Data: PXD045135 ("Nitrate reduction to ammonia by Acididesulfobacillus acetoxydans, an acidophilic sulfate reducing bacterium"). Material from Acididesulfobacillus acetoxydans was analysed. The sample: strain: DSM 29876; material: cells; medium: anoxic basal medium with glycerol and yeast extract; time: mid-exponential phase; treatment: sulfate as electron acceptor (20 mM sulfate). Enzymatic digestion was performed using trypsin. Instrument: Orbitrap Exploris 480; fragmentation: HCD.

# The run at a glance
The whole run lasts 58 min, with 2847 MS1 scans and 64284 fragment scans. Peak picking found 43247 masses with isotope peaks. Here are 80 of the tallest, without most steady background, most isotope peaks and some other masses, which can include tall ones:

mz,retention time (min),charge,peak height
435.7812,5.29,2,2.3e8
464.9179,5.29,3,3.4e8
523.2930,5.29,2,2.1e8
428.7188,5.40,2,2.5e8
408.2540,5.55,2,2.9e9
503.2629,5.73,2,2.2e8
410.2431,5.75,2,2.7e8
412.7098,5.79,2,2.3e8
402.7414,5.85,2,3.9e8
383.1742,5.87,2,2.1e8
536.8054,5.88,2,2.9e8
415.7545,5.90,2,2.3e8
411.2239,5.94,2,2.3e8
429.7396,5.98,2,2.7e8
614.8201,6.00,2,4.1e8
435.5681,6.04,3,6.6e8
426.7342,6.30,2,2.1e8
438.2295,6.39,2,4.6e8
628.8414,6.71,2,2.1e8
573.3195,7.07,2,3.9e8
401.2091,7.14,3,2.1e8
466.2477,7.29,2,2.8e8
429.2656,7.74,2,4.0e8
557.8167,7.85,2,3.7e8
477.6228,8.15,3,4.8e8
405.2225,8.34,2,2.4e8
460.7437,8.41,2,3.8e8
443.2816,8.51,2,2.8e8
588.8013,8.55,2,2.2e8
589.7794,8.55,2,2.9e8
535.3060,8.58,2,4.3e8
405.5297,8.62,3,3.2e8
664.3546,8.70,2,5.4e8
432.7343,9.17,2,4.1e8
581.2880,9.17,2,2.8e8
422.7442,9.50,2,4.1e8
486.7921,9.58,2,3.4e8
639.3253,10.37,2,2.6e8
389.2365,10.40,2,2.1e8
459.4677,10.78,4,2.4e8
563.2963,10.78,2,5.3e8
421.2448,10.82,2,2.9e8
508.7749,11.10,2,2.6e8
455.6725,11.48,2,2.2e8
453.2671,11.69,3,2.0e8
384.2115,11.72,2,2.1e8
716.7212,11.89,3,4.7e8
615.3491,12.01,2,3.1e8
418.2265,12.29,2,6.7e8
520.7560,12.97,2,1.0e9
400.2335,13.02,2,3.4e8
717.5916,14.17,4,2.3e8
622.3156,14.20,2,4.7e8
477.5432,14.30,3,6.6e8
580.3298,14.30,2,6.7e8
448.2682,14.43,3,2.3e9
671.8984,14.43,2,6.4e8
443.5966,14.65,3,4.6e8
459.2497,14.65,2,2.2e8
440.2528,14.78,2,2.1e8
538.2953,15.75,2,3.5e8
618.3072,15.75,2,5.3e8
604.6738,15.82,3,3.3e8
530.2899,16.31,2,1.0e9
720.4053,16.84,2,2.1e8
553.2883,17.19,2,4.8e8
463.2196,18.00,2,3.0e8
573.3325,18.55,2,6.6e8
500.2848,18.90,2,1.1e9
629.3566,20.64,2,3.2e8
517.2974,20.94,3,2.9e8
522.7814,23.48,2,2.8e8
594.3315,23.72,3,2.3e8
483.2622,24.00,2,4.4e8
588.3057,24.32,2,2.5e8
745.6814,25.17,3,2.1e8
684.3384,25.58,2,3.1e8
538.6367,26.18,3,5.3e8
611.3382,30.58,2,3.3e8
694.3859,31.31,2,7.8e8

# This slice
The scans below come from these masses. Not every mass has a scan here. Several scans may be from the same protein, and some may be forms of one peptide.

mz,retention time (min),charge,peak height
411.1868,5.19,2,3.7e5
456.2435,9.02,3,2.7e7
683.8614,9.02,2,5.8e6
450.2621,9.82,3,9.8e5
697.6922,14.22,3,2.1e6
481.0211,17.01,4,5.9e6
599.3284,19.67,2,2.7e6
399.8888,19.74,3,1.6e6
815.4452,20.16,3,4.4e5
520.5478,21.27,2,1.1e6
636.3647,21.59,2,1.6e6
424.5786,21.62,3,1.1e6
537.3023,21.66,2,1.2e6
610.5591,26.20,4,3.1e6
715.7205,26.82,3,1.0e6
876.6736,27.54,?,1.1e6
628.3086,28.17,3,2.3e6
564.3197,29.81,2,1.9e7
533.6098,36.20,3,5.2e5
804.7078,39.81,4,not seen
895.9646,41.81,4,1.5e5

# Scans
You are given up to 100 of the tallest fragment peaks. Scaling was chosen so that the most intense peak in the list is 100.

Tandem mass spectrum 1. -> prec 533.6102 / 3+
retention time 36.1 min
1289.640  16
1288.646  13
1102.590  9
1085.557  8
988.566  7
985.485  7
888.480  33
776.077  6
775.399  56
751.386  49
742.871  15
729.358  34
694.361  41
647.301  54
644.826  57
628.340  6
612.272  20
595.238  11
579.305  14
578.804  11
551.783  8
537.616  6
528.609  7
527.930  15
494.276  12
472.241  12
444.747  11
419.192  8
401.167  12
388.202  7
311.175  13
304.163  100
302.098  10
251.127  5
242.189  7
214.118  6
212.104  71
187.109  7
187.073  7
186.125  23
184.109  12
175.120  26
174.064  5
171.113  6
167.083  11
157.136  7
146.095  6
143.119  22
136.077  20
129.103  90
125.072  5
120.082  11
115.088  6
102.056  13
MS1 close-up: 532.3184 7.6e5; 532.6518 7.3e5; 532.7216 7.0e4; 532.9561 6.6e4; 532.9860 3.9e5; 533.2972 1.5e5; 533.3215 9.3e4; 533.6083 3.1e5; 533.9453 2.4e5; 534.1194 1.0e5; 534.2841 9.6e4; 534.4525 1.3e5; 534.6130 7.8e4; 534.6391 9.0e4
Fragment matches:
175.120,y1
304.163,y2
419.192,y3
647.301,y5
775.399,y6
388.202,y6(2+)
888.480,y7
444.747,y7(2+)
494.276,y8(2+)
1102.590,y9
1288.646,y11
644.826,y11(2+)
694.361,y12(2+)
751.386,y13(2+)
212.104,b2
311.175,b3
612.272,b6
1085.557,y9-NH3
742.871,y13-NH3(2+)
595.238,b6-NH3
184.109,a2
527.930,parent-NH3(3+)
186.125,int NV-CO
187.073,int GE
214.118,int NV
242.189,int LK
302.098,int GED
401.167,int VGED
472.241,int KDLD
102.056,Imm-E
1289.640,y11 iso1
Assignment: PNVGEDVLKDLDER (confidence 0.99)
From: DNA-directed RNA polymerase subunit beta (rpoB, A0A8S0VVU2)

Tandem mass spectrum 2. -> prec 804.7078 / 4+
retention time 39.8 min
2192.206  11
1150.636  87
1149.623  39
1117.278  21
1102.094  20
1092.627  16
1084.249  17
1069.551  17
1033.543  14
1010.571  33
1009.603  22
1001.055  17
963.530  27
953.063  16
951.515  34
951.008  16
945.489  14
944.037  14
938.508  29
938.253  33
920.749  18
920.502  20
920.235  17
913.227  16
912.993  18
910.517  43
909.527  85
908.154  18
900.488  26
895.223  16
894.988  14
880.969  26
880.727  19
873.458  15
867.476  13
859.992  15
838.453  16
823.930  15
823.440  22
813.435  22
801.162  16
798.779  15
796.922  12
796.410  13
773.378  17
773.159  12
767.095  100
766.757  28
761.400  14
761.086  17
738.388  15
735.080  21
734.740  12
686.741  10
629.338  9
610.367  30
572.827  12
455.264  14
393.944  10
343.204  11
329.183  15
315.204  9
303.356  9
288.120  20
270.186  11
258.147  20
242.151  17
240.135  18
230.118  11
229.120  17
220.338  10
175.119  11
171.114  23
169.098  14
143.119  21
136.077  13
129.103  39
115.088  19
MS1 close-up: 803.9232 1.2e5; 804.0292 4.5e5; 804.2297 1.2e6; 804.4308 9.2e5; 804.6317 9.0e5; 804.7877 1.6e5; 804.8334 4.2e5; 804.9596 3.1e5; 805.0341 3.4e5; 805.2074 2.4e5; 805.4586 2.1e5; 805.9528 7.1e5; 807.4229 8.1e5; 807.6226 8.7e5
Fragment matches:
175.119,y1
610.367,y6
909.527,y9
455.264,y9(2+)
1010.571,y10
859.992,y17(2+)
258.147,b3
329.183,b4
944.037,y19-NH3(2+)
169.098,b2-H2O
240.135,b3-H2O
Assignment: VSAALTEAVDEIIGKPAAKDLLTPTTPPAGIR (confidence 0.60); else another sequence or form (confidence 0.40)
From: DGC domain (DEACI_1464, A0A8S0VX32), if the peptide is right

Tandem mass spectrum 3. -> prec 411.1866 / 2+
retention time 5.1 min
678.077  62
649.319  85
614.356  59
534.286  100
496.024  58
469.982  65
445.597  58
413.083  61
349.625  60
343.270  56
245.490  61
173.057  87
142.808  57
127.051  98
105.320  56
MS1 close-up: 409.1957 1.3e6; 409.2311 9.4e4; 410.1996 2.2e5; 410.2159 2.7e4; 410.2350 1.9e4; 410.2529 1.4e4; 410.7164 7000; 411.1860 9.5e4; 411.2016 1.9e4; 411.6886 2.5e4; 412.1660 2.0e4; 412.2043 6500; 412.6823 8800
Fragment matches:
534.286,y5
649.319,y6
173.057,b2
Assignment: GDDGTTQK (confidence 0.90)
From: DNA-directed RNA polymerase subunit beta (rpoB, A0A8S0VVU2)

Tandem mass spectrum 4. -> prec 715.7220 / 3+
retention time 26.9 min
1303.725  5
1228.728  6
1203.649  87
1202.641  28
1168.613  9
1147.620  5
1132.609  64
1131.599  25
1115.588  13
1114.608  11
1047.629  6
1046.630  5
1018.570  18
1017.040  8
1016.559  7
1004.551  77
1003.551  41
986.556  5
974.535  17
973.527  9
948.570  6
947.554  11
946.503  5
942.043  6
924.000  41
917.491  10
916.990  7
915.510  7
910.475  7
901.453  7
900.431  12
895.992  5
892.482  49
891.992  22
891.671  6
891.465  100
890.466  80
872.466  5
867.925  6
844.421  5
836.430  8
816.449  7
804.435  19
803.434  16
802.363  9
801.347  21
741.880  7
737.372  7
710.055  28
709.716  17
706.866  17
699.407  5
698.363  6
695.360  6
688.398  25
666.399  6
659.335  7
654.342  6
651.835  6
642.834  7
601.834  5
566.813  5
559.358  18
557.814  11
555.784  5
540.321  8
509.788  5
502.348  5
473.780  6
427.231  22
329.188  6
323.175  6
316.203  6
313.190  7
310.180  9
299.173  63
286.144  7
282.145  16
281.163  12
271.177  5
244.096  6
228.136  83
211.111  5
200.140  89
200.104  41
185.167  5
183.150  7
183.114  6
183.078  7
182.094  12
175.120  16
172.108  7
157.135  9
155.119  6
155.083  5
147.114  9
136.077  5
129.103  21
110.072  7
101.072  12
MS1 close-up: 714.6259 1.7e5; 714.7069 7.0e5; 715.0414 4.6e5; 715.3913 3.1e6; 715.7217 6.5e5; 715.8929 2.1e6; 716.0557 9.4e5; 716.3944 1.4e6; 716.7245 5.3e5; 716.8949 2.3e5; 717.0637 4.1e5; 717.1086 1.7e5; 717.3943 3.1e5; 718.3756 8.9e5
Fragment matches:
147.114,y1
310.180,y2
801.347,y7
900.431,y8
555.784,y10(2+)
924.000,y17(2+)
973.527,y18(2+)
200.104,b2
299.173,b3
129.103,y1-H2O
211.111,y3-H2O(2+)
182.094,b2-H2O
183.078,b2-NH3
281.163,b3-H2O
282.145,b3-NH3
947.554,b9-NH3
473.780,b9-H2O(2+)
1018.570,b10-NH3
509.788,b10-NH3(2+)
557.814,b11-H2O(2+)
1228.728,b12-NH3
101.072,a1
172.108,a2
271.177,a3
709.716,parent-H2O(3+)
710.055,parent-NH3(3+)
666.399,int PLLRAD
136.077,Imm-Y
Assignment: QAVPLLRADAPLVGTGM[Oxidation]EYK (confidence 0.90)
From: DNA-directed RNA polymerase subunit beta (rpoB, A0A8S0VVU2)
Probably co-isolated: NLAQISDEGTLLR (2+), giving y1 175.120, b2 228.136, b4 427.231, b5 540.321, y5 559.358, y7 803.434, y8 890.466, y9 1003.551, y11 1202.641

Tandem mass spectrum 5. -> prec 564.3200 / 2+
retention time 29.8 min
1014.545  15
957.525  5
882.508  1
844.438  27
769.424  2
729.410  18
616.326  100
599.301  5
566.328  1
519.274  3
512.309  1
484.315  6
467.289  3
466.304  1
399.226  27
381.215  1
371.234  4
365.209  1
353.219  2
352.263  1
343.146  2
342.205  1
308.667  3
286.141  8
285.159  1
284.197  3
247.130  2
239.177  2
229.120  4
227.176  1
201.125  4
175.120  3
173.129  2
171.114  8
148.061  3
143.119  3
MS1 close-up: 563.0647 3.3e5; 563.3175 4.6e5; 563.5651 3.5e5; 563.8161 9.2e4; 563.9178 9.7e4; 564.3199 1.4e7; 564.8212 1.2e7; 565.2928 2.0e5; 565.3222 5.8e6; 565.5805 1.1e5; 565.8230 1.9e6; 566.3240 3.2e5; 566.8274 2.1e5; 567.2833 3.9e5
Fragment matches:
175.120,y1
519.274,y4
616.326,y5
308.667,y5(2+)
729.410,y6
365.209,y6(2+)
844.438,y7
957.525,y8
1014.545,y9
171.114,b2
284.197,b3
399.226,b4
512.309,b5
599.301,y5-NH3
381.215,b4-H2O
143.119,a2
484.315,a5
201.125,int LD-CO
229.120,int LD
286.141,int GLD
342.205,int LDI
343.146,int PMN
Assignment: LGLDIPMNVR (confidence 0.99)
From: DNA-directed RNA polymerase subunit beta (rpoB, A0A8S0VVU2)

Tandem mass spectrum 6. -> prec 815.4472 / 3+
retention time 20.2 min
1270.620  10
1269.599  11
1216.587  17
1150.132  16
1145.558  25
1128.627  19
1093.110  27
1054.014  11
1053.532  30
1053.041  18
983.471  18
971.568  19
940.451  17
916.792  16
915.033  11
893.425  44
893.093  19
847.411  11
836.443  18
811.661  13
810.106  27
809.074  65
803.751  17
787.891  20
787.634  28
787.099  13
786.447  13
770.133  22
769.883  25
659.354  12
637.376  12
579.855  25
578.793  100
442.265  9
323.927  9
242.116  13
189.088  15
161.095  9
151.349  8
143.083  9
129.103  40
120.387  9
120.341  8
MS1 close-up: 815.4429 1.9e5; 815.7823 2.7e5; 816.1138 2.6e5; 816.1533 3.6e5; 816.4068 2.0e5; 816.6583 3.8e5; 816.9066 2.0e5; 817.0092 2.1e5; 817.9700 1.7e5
Fragment matches:
579.855,y10(2+)
1093.110,y19(2+)
1128.627,y20(2+)
189.088,b2
129.103,y1-H2O
242.116,b3-H2O
1269.599,b12-NH3
161.095,a2
Assignment: STADEIIIRGDDGTTQKNRLLK (confidence 0.60); else another sequence or form (confidence 0.40)
From: DNA-directed RNA polymerase subunit beta (rpoB, A0A8S0VVU2), if the peptide is right

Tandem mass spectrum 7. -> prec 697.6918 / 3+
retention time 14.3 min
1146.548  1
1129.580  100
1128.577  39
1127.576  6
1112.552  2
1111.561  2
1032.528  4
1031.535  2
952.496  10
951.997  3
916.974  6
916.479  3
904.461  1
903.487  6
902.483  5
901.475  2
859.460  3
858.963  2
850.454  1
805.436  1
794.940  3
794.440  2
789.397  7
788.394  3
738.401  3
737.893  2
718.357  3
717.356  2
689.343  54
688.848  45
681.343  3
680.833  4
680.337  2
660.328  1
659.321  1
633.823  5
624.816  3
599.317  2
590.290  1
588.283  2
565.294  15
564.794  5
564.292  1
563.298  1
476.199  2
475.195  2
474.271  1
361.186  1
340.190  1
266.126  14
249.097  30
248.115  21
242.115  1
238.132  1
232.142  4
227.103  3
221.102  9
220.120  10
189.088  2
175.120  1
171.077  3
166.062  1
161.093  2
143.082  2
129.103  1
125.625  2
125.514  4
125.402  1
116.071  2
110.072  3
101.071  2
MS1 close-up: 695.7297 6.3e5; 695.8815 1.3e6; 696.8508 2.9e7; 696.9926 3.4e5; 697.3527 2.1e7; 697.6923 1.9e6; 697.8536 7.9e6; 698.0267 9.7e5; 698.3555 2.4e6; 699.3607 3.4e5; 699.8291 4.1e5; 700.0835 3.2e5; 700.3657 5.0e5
Fragment matches:
175.120,y1
805.436,y7
624.816,y11(2+)
681.343,y12(2+)
737.893,y13(2+)
794.440,y14(2+)
858.963,y15(2+)
916.479,y16(2+)
951.997,y17(2+)
189.088,b2
901.475,b17(2+)
788.394,y7-NH3
850.454,y15-NH3(2+)
171.077,b2-H2O
242.115,b3-H2O
161.093,a2
101.071,Imm-Q
738.401,y13(2+) iso1
794.940,y14(2+) iso1
859.460,y15(2+) iso1
916.974,y16(2+) iso1
Assignment: STADEIIIRGDDGTTQKN[Deamidated]R (confidence 0.50); else STADEIIIRGDDGTTQ[Deamidated]KNR (confidence 0.25); else another sequence or form (confidence 0.25)
From: DNA-directed RNA polymerase subunit beta (rpoB, A0A8S0VVU2), if the peptide is right

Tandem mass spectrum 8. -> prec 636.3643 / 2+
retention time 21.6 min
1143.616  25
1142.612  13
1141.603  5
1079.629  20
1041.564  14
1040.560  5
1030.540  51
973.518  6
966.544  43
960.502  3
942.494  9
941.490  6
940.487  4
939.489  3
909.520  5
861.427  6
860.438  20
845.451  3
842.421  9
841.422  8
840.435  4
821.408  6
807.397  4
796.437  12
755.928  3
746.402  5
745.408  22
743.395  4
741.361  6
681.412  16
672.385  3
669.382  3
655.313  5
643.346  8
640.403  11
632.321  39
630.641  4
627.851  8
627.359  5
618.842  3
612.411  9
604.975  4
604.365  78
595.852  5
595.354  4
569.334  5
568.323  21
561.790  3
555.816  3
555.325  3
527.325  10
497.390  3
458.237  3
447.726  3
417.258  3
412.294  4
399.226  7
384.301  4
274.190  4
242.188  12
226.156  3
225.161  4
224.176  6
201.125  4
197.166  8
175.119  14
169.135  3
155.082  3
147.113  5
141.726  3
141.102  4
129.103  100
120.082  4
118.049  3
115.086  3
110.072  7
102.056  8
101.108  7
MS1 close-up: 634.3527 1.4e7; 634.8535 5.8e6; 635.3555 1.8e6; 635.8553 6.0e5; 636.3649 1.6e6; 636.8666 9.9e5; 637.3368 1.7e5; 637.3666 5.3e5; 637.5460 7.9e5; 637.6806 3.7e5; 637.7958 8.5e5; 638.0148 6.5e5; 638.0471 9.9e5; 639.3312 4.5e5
Fragment matches:
175.119,y1
274.190,y2
632.321,y5
745.408,y6
860.438,y7
973.518,y8
1030.540,y9
1143.616,y10
242.188,b2
412.294,b4
527.325,b5
640.403,b6
568.323,y5-CH4SO
681.412,y6-CH4SO
796.437,y7-CH4SO
842.421,y7-H2O
909.520,y8-CH4SO
966.544,y9-CH4SO
1079.629,y10-CH4SO
224.176,b2-H2O
225.161,b2-NH3
101.108,a1
384.301,a4
612.411,a6
604.365,parent-CH4SO(2+)
627.359,parent-H2O(2+)
627.851,parent-NH3(2+)
399.226,int LGLD
Assignment: KLGLDIPM[Oxidation]NVR (confidence 0.99)
From: DNA-directed RNA polymerase subunit beta (rpoB, A0A8S0VVU2)

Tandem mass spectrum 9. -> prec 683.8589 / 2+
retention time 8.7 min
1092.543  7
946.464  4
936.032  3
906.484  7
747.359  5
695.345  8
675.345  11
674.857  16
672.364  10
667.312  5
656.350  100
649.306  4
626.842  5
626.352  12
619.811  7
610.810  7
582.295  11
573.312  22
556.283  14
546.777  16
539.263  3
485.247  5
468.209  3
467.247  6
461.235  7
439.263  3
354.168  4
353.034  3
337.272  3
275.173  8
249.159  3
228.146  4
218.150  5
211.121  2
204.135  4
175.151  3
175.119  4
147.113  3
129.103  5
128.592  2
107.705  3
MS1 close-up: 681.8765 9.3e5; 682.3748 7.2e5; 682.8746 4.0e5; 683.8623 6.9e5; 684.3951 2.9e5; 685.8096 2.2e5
Fragment matches:
147.113,y1
204.135,y2
275.173,y3
461.235,y5
695.345,y7
626.352,y12(2+)
672.364,b6
906.484,b8
1092.543,b10
546.777,b10(2+)
582.295,b11(2+)
610.810,b12(2+)
129.103,y1-H2O
467.247,y9-NH3(2+)
556.283,b5-NH3
946.464,b9-NH3
674.857,parent-H2O(2+)
675.345,parent-NH3(2+)
Assignment: DTSLRVPHGEAGK (confidence 0.99)
From: DNA-directed RNA polymerase subunit beta (rpoB, A0A8S0VVU2)

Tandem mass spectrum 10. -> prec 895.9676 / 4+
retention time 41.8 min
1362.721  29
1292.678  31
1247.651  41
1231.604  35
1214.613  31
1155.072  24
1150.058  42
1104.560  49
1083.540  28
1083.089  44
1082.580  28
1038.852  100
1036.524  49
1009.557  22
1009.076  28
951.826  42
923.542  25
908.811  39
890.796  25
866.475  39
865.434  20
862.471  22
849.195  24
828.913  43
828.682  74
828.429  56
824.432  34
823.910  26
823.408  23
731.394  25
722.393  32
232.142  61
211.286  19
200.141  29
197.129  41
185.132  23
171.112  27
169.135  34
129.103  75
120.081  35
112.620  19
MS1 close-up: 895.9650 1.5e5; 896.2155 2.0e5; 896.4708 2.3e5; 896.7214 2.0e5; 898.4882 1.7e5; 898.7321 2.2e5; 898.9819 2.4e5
Fragment matches:
232.142,y2
722.393,y6
731.394,y14(2+)
866.475,y17(2+)
1009.076,y20(2+)
1082.580,y21(2+)
171.112,b2
120.081,Imm-F
1083.089,y21(2+) iso1
Assignment: VATPVFDGATEDDVFATLAKAGLPEGGKTVLYDGR (confidence 0.60); else another sequence or form (confidence 0.40)
From: DNA-directed RNA polymerase subunit beta (rpoB, A0A8S0VVU2), if the peptide is right

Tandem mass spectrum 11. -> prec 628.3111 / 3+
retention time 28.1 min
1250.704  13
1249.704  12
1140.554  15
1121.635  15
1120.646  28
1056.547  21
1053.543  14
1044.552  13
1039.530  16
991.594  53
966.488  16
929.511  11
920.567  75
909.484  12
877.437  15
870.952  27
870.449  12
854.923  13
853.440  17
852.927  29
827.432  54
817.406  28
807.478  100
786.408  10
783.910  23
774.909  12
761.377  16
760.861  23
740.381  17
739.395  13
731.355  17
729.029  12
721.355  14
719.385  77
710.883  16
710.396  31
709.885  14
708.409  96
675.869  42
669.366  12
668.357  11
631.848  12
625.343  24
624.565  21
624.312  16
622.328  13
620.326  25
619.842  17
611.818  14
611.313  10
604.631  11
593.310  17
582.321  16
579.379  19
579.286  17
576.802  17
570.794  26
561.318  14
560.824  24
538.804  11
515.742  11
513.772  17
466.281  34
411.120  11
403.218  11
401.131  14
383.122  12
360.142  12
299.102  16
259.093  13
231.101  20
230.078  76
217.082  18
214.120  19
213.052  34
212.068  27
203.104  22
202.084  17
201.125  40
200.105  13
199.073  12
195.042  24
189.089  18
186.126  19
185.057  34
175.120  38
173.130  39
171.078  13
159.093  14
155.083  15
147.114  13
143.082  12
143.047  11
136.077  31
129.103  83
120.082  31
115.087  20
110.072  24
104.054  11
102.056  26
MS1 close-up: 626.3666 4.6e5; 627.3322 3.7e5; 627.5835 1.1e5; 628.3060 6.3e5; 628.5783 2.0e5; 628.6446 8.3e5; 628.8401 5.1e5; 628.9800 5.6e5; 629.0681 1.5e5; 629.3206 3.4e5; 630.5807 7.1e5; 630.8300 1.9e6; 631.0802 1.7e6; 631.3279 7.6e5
Fragment matches:
175.120,y1
466.281,y3
708.409,y5
807.478,y6
920.567,y7
991.594,y8
1120.646,y9
560.824,y9(2+)
1249.704,y10
625.343,y10(2+)
675.869,y11(2+)
719.385,y12(2+)
783.910,y13(2+)
827.432,y14(2+)
230.078,b2
710.883,y12-NH3(2+)
774.909,y13-H2O(2+)
212.068,b2-H2O
213.052,b2-NH3
299.102,b3-H2O
202.084,a2
360.142,int TEE
102.056,Imm-E
136.077,Imm-Y
1250.704,y10 iso1
Assignment: DNSESTEEALVEIYKR (confidence 0.99)
From: DNA-directed RNA polymerase subunit beta (rpoB, A0A8S0VVU2)

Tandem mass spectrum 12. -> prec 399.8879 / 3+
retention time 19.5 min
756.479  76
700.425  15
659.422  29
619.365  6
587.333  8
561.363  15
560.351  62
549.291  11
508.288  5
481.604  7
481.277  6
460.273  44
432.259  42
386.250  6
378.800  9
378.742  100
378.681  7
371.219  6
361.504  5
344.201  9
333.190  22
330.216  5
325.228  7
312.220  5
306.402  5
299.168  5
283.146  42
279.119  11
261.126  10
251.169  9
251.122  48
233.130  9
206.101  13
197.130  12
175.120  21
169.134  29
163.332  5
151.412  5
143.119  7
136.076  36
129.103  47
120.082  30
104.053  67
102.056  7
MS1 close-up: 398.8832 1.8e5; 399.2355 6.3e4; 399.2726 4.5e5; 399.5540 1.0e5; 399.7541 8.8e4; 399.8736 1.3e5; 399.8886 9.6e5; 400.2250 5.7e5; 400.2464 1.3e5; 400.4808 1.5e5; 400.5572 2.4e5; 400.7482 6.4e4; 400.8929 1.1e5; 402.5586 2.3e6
Fragment matches:
175.120,y1
333.190,y3
432.259,y4
560.351,y5
659.422,y6
330.216,y6(2+)
756.479,y7
378.742,y7(2+)
460.273,y8(2+)
279.119,b2
251.122,a2
169.134,int PV-CO
197.130,int PV
233.130,int YP-CO
261.126,int YP
325.228,int PVK
104.053,Imm-M
120.082,Imm-F
136.076,Imm-Y
Assignment: MFYPVKVGTR (confidence 0.99)
From: DNA-directed RNA polymerase subunit beta (rpoB, A0A8S0VVU2)

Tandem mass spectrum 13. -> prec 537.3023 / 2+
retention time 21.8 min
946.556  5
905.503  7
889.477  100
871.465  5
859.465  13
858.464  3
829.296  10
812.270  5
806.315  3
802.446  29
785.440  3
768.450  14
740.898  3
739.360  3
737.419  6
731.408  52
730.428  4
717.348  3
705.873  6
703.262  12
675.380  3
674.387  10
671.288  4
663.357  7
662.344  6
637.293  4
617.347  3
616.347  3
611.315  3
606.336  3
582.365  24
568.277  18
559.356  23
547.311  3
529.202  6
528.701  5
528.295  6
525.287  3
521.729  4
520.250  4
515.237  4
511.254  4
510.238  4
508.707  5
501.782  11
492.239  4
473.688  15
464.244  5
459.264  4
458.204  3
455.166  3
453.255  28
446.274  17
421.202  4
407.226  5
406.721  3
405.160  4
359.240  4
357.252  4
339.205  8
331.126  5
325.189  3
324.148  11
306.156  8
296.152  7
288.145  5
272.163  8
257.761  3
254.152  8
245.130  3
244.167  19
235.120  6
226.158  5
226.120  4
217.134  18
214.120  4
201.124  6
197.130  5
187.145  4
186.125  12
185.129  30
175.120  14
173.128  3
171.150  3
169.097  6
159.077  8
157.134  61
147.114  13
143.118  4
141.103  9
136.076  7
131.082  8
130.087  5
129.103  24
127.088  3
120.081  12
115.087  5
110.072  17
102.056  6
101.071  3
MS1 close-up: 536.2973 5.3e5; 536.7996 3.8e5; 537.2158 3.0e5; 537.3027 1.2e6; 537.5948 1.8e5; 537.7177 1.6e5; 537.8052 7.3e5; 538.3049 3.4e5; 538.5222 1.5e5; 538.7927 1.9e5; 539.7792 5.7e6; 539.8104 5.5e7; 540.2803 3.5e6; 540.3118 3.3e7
Fragment matches:
175.120,y1
359.240,y3
446.274,y4
559.356,y5
674.387,y6
731.408,y7
802.446,y8
889.477,y9
501.782,y10(2+)
185.129,b2
272.163,b3
871.465,y9-H2O
254.152,b3-H2O
325.189,b4-H2O
157.134,a2
244.167,a3
528.295,parent-H2O(2+)
131.082,int SA-CO
159.077,int SA
173.128,int LS-CO
201.124,int LS
331.126,int SAGD
Assignment: ALSAGDISLAR (confidence 0.99)
From: Riboflavin biosynthesis protein (DEACI_0963, A0A8S0WQC4)
Probably co-isolated: APHWPQLPK (2+), giving y1 147.114, b2 169.097, b3 306.156, y3 357.252, b4 492.239, y5 582.365, b6 717.348, y7 905.503

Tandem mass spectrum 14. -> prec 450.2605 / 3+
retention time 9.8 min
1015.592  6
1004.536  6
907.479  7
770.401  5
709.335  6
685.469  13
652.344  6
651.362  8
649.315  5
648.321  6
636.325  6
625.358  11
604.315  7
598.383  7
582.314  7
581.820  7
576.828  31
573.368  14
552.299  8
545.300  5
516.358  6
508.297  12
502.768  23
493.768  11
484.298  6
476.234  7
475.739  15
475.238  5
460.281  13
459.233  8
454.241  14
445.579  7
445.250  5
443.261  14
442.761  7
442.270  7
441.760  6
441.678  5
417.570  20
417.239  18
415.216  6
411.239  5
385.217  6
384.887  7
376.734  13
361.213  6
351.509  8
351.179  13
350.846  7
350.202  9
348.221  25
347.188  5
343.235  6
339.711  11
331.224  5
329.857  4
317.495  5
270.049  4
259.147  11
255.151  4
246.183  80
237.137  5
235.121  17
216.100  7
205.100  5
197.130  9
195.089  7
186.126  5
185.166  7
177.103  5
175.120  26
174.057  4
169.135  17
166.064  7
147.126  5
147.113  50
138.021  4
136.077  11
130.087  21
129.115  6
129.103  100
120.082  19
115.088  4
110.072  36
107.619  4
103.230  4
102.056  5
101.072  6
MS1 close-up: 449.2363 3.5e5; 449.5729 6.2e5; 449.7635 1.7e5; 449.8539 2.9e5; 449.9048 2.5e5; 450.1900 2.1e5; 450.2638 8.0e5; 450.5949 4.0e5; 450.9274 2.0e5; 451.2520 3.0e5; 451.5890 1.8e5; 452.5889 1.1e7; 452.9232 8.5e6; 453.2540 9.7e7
Fragment matches:
147.113,y1
246.183,y2
361.213,y3
460.281,y4
573.368,y5
1015.592,y10
508.297,y10(2+)
576.828,y11(2+)
384.887,y11(3+)
625.358,y12(2+)
417.239,y12(3+)
197.130,b2
648.321,b7
445.250,b9(2+)
552.299,b11(2+)
129.103,y1-H2O
130.087,y1-NH3
442.270,y4-H2O
443.261,y4-NH3
169.135,a2
102.056,Imm-E
110.072,Imm-H
417.570,y12(3+) iso1
Assignment: VPHGEAGKIVDVK (confidence 0.99)
From: DNA-directed RNA polymerase subunit beta (rpoB, A0A8S0VVU2)

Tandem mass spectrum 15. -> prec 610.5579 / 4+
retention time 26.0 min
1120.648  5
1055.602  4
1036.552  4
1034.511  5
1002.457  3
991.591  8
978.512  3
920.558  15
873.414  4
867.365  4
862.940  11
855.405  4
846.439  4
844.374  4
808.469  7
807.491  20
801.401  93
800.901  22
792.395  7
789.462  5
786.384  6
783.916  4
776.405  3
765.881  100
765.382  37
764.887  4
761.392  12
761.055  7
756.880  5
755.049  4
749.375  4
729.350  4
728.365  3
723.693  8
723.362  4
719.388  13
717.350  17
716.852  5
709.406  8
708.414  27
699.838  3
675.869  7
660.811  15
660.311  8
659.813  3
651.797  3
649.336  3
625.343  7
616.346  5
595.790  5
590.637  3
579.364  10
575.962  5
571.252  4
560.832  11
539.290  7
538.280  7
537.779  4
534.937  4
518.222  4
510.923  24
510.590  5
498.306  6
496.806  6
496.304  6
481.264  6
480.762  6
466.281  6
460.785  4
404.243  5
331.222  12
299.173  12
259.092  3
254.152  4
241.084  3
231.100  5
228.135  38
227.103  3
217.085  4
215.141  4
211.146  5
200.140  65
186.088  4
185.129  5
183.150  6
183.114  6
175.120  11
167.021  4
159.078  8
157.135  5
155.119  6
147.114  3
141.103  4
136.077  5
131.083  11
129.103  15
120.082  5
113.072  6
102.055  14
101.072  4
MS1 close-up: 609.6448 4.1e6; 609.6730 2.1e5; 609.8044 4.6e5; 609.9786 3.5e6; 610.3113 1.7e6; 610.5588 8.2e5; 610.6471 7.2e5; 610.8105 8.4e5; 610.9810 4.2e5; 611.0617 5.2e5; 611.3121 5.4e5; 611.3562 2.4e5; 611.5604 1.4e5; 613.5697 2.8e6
Compared with scan 11, the neutral mass is about 556.29 Da heavier. Shared peaks include scan 11's y7, y8, y9, y9(2+), y10(2+), y11(2+), y12(2+) and y13(2+). Moved by the same mass: scan 11's b2 to 786.384 (b7 here).
Fragment matches:
175.120,y1
466.281,y3
579.364,y4
708.414,y5
807.491,y6
404.243,y6(2+)
920.558,y7
460.785,y7(2+)
991.591,y8
496.304,y8(2+)
1120.648,y9
560.832,y9(2+)
625.343,y10(2+)
675.869,y11(2+)
719.388,y12(2+)
783.916,y13(2+)
723.362,y18(3+)
761.055,y19(3+)
159.078,b2
786.384,b7
873.414,b8
1002.457,b9
789.462,y6-H2O
616.346,y10-H2O(2+)
254.152,b3-H2O
539.290,b5-H2O
855.405,b8-H2O
131.083,a2
102.055,Imm-E
136.077,Imm-Y
496.806,y8(2+) iso1
723.693,y18(3+) iso1
761.392,y19(3+) iso1
Assignment: GTLERDNSESTEEALVEIYKR (confidence 0.99)
From: DNA-directed RNA polymerase subunit beta (rpoB, A0A8S0VVU2)

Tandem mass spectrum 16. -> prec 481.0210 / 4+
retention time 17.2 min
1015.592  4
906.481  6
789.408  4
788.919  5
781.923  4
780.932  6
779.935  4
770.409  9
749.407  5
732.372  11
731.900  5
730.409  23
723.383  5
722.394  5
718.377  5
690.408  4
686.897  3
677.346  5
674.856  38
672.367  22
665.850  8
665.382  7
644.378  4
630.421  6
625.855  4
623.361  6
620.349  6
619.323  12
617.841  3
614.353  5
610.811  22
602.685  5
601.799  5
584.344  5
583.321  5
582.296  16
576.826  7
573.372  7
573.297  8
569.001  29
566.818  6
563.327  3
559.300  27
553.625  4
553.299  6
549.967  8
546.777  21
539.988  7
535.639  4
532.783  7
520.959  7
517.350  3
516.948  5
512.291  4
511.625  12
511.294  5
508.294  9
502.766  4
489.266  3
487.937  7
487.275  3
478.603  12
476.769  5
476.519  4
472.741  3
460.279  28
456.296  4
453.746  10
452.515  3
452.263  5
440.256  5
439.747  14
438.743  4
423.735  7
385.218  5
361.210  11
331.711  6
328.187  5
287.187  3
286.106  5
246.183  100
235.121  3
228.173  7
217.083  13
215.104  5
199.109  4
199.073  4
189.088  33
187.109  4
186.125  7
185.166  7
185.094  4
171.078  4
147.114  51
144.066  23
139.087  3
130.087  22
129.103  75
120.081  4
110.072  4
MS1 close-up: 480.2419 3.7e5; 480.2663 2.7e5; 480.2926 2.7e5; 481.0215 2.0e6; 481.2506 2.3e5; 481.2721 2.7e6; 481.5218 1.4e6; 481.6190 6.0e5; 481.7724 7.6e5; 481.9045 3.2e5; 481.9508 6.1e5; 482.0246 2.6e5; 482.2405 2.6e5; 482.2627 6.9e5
Against scan 9, the neutral mass is about 554.35 Da heavier. The peaks in common include scan 9's b6, b8, b10(2+), b11(2+), b12(2+) and y1. Moved by the same mass: scan 9's y5 to 1015.592 (y10 here).
Fragment matches:
147.114,y1
246.183,y2
361.210,y3
460.279,y4
573.372,y5
287.187,y5(2+)
1015.592,y10
508.294,y10(2+)
576.826,y11(2+)
539.988,y15(3+)
569.001,y16(3+)
602.685,y17(3+)
452.263,y17(4+)
217.083,b2
573.297,b5
672.367,b6
385.218,b7(2+)
906.481,b8
453.746,b8(2+)
546.777,b10(2+)
582.296,b11(2+)
610.811,b12(2+)
674.856,b13(2+)
487.937,b14(3+)
780.932,b15(2+)
520.959,b15(3+)
559.300,b16(3+)
129.103,y1-H2O
130.087,y1-NH3
228.173,y2-H2O
199.073,b2-H2O
286.106,b3-H2O
601.799,b12-H2O(2+)
665.850,b13-H2O(2+)
722.394,b14-H2O(2+)
189.088,a2
644.378,a6
476.519,parent-H2O(4+)
476.769,parent-NH3(4+)
186.125,int GK
187.109,int VD-CO
215.104,int VD
235.121,int PH
328.187,int IVD
456.296,int SLRV
110.072,Imm-H
452.515,y17(4+) iso1
Assignment: DTSLRVPHGEAGKIVDVK (confidence 0.99)
From: DNA-directed RNA polymerase subunit beta (rpoB, A0A8S0VVU2)

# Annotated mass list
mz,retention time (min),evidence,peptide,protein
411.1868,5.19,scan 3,GDDGTTQK,rpoB
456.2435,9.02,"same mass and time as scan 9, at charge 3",DTSLRVPHGEAGK,rpoB
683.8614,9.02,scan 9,DTSLRVPHGEAGK,rpoB
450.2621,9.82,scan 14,VPHGEAGKIVDVK,rpoB
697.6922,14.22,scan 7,STADEIIIRGDDGTTQKN[Deamidated]R (uncertain),"rpoB, if the peptide is right"
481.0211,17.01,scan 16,DTSLRVPHGEAGKIVDVK,rpoB
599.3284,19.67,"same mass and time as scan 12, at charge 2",MFYPVKVGTR,rpoB
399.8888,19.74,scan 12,MFYPVKVGTR,rpoB
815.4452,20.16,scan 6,STADEIIIRGDDGTTQKNRLLK (uncertain),"rpoB, if the peptide is right"
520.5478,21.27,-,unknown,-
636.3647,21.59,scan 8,KLGLDIPM[Oxidation]NVR,rpoB
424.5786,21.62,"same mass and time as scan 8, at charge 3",KLGLDIPM[Oxidation]NVR,rpoB
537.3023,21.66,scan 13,ALSAGDISLAR,Riboflavin biosynthesis protein (A0A8S0WQC4)
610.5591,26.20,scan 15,GTLERDNSESTEEALVEIYKR,rpoB
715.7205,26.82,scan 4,QAVPLLRADAPLVGTGM[Oxidation]EYK,rpoB
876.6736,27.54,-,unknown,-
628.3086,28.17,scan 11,DNSESTEEALVEIYKR,rpoB
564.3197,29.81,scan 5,LGLDIPMNVR,rpoB
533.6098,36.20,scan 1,PNVGEDVLKDLDER,rpoB
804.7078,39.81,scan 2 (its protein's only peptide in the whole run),VSAALTEAVDEIIGKPAAKDLLTPTTPPAGIR (uncertain),"DGC domain (A0A8S0VX32), if the peptide is right (rests on one peptide)"
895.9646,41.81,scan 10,VATPVFDGATEDDVFATLAKAGLPEGGKTVLYDGR (uncertain),"rpoB, if the peptide is right"

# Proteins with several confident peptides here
- Scans 1, 3, 4, 5, 8, 9, 11, 12, 14, 15 and 16: 11 peptides of DNA-directed RNA polymerase subunit beta (rpoB, A0A8S0VVU2). These scans cover residues 1-10, 217-237, 276-286, 558-577, 606-613, 718-731 and 778-795 of its 1121 residues. Scans 6, 7 and 10 may belong here too.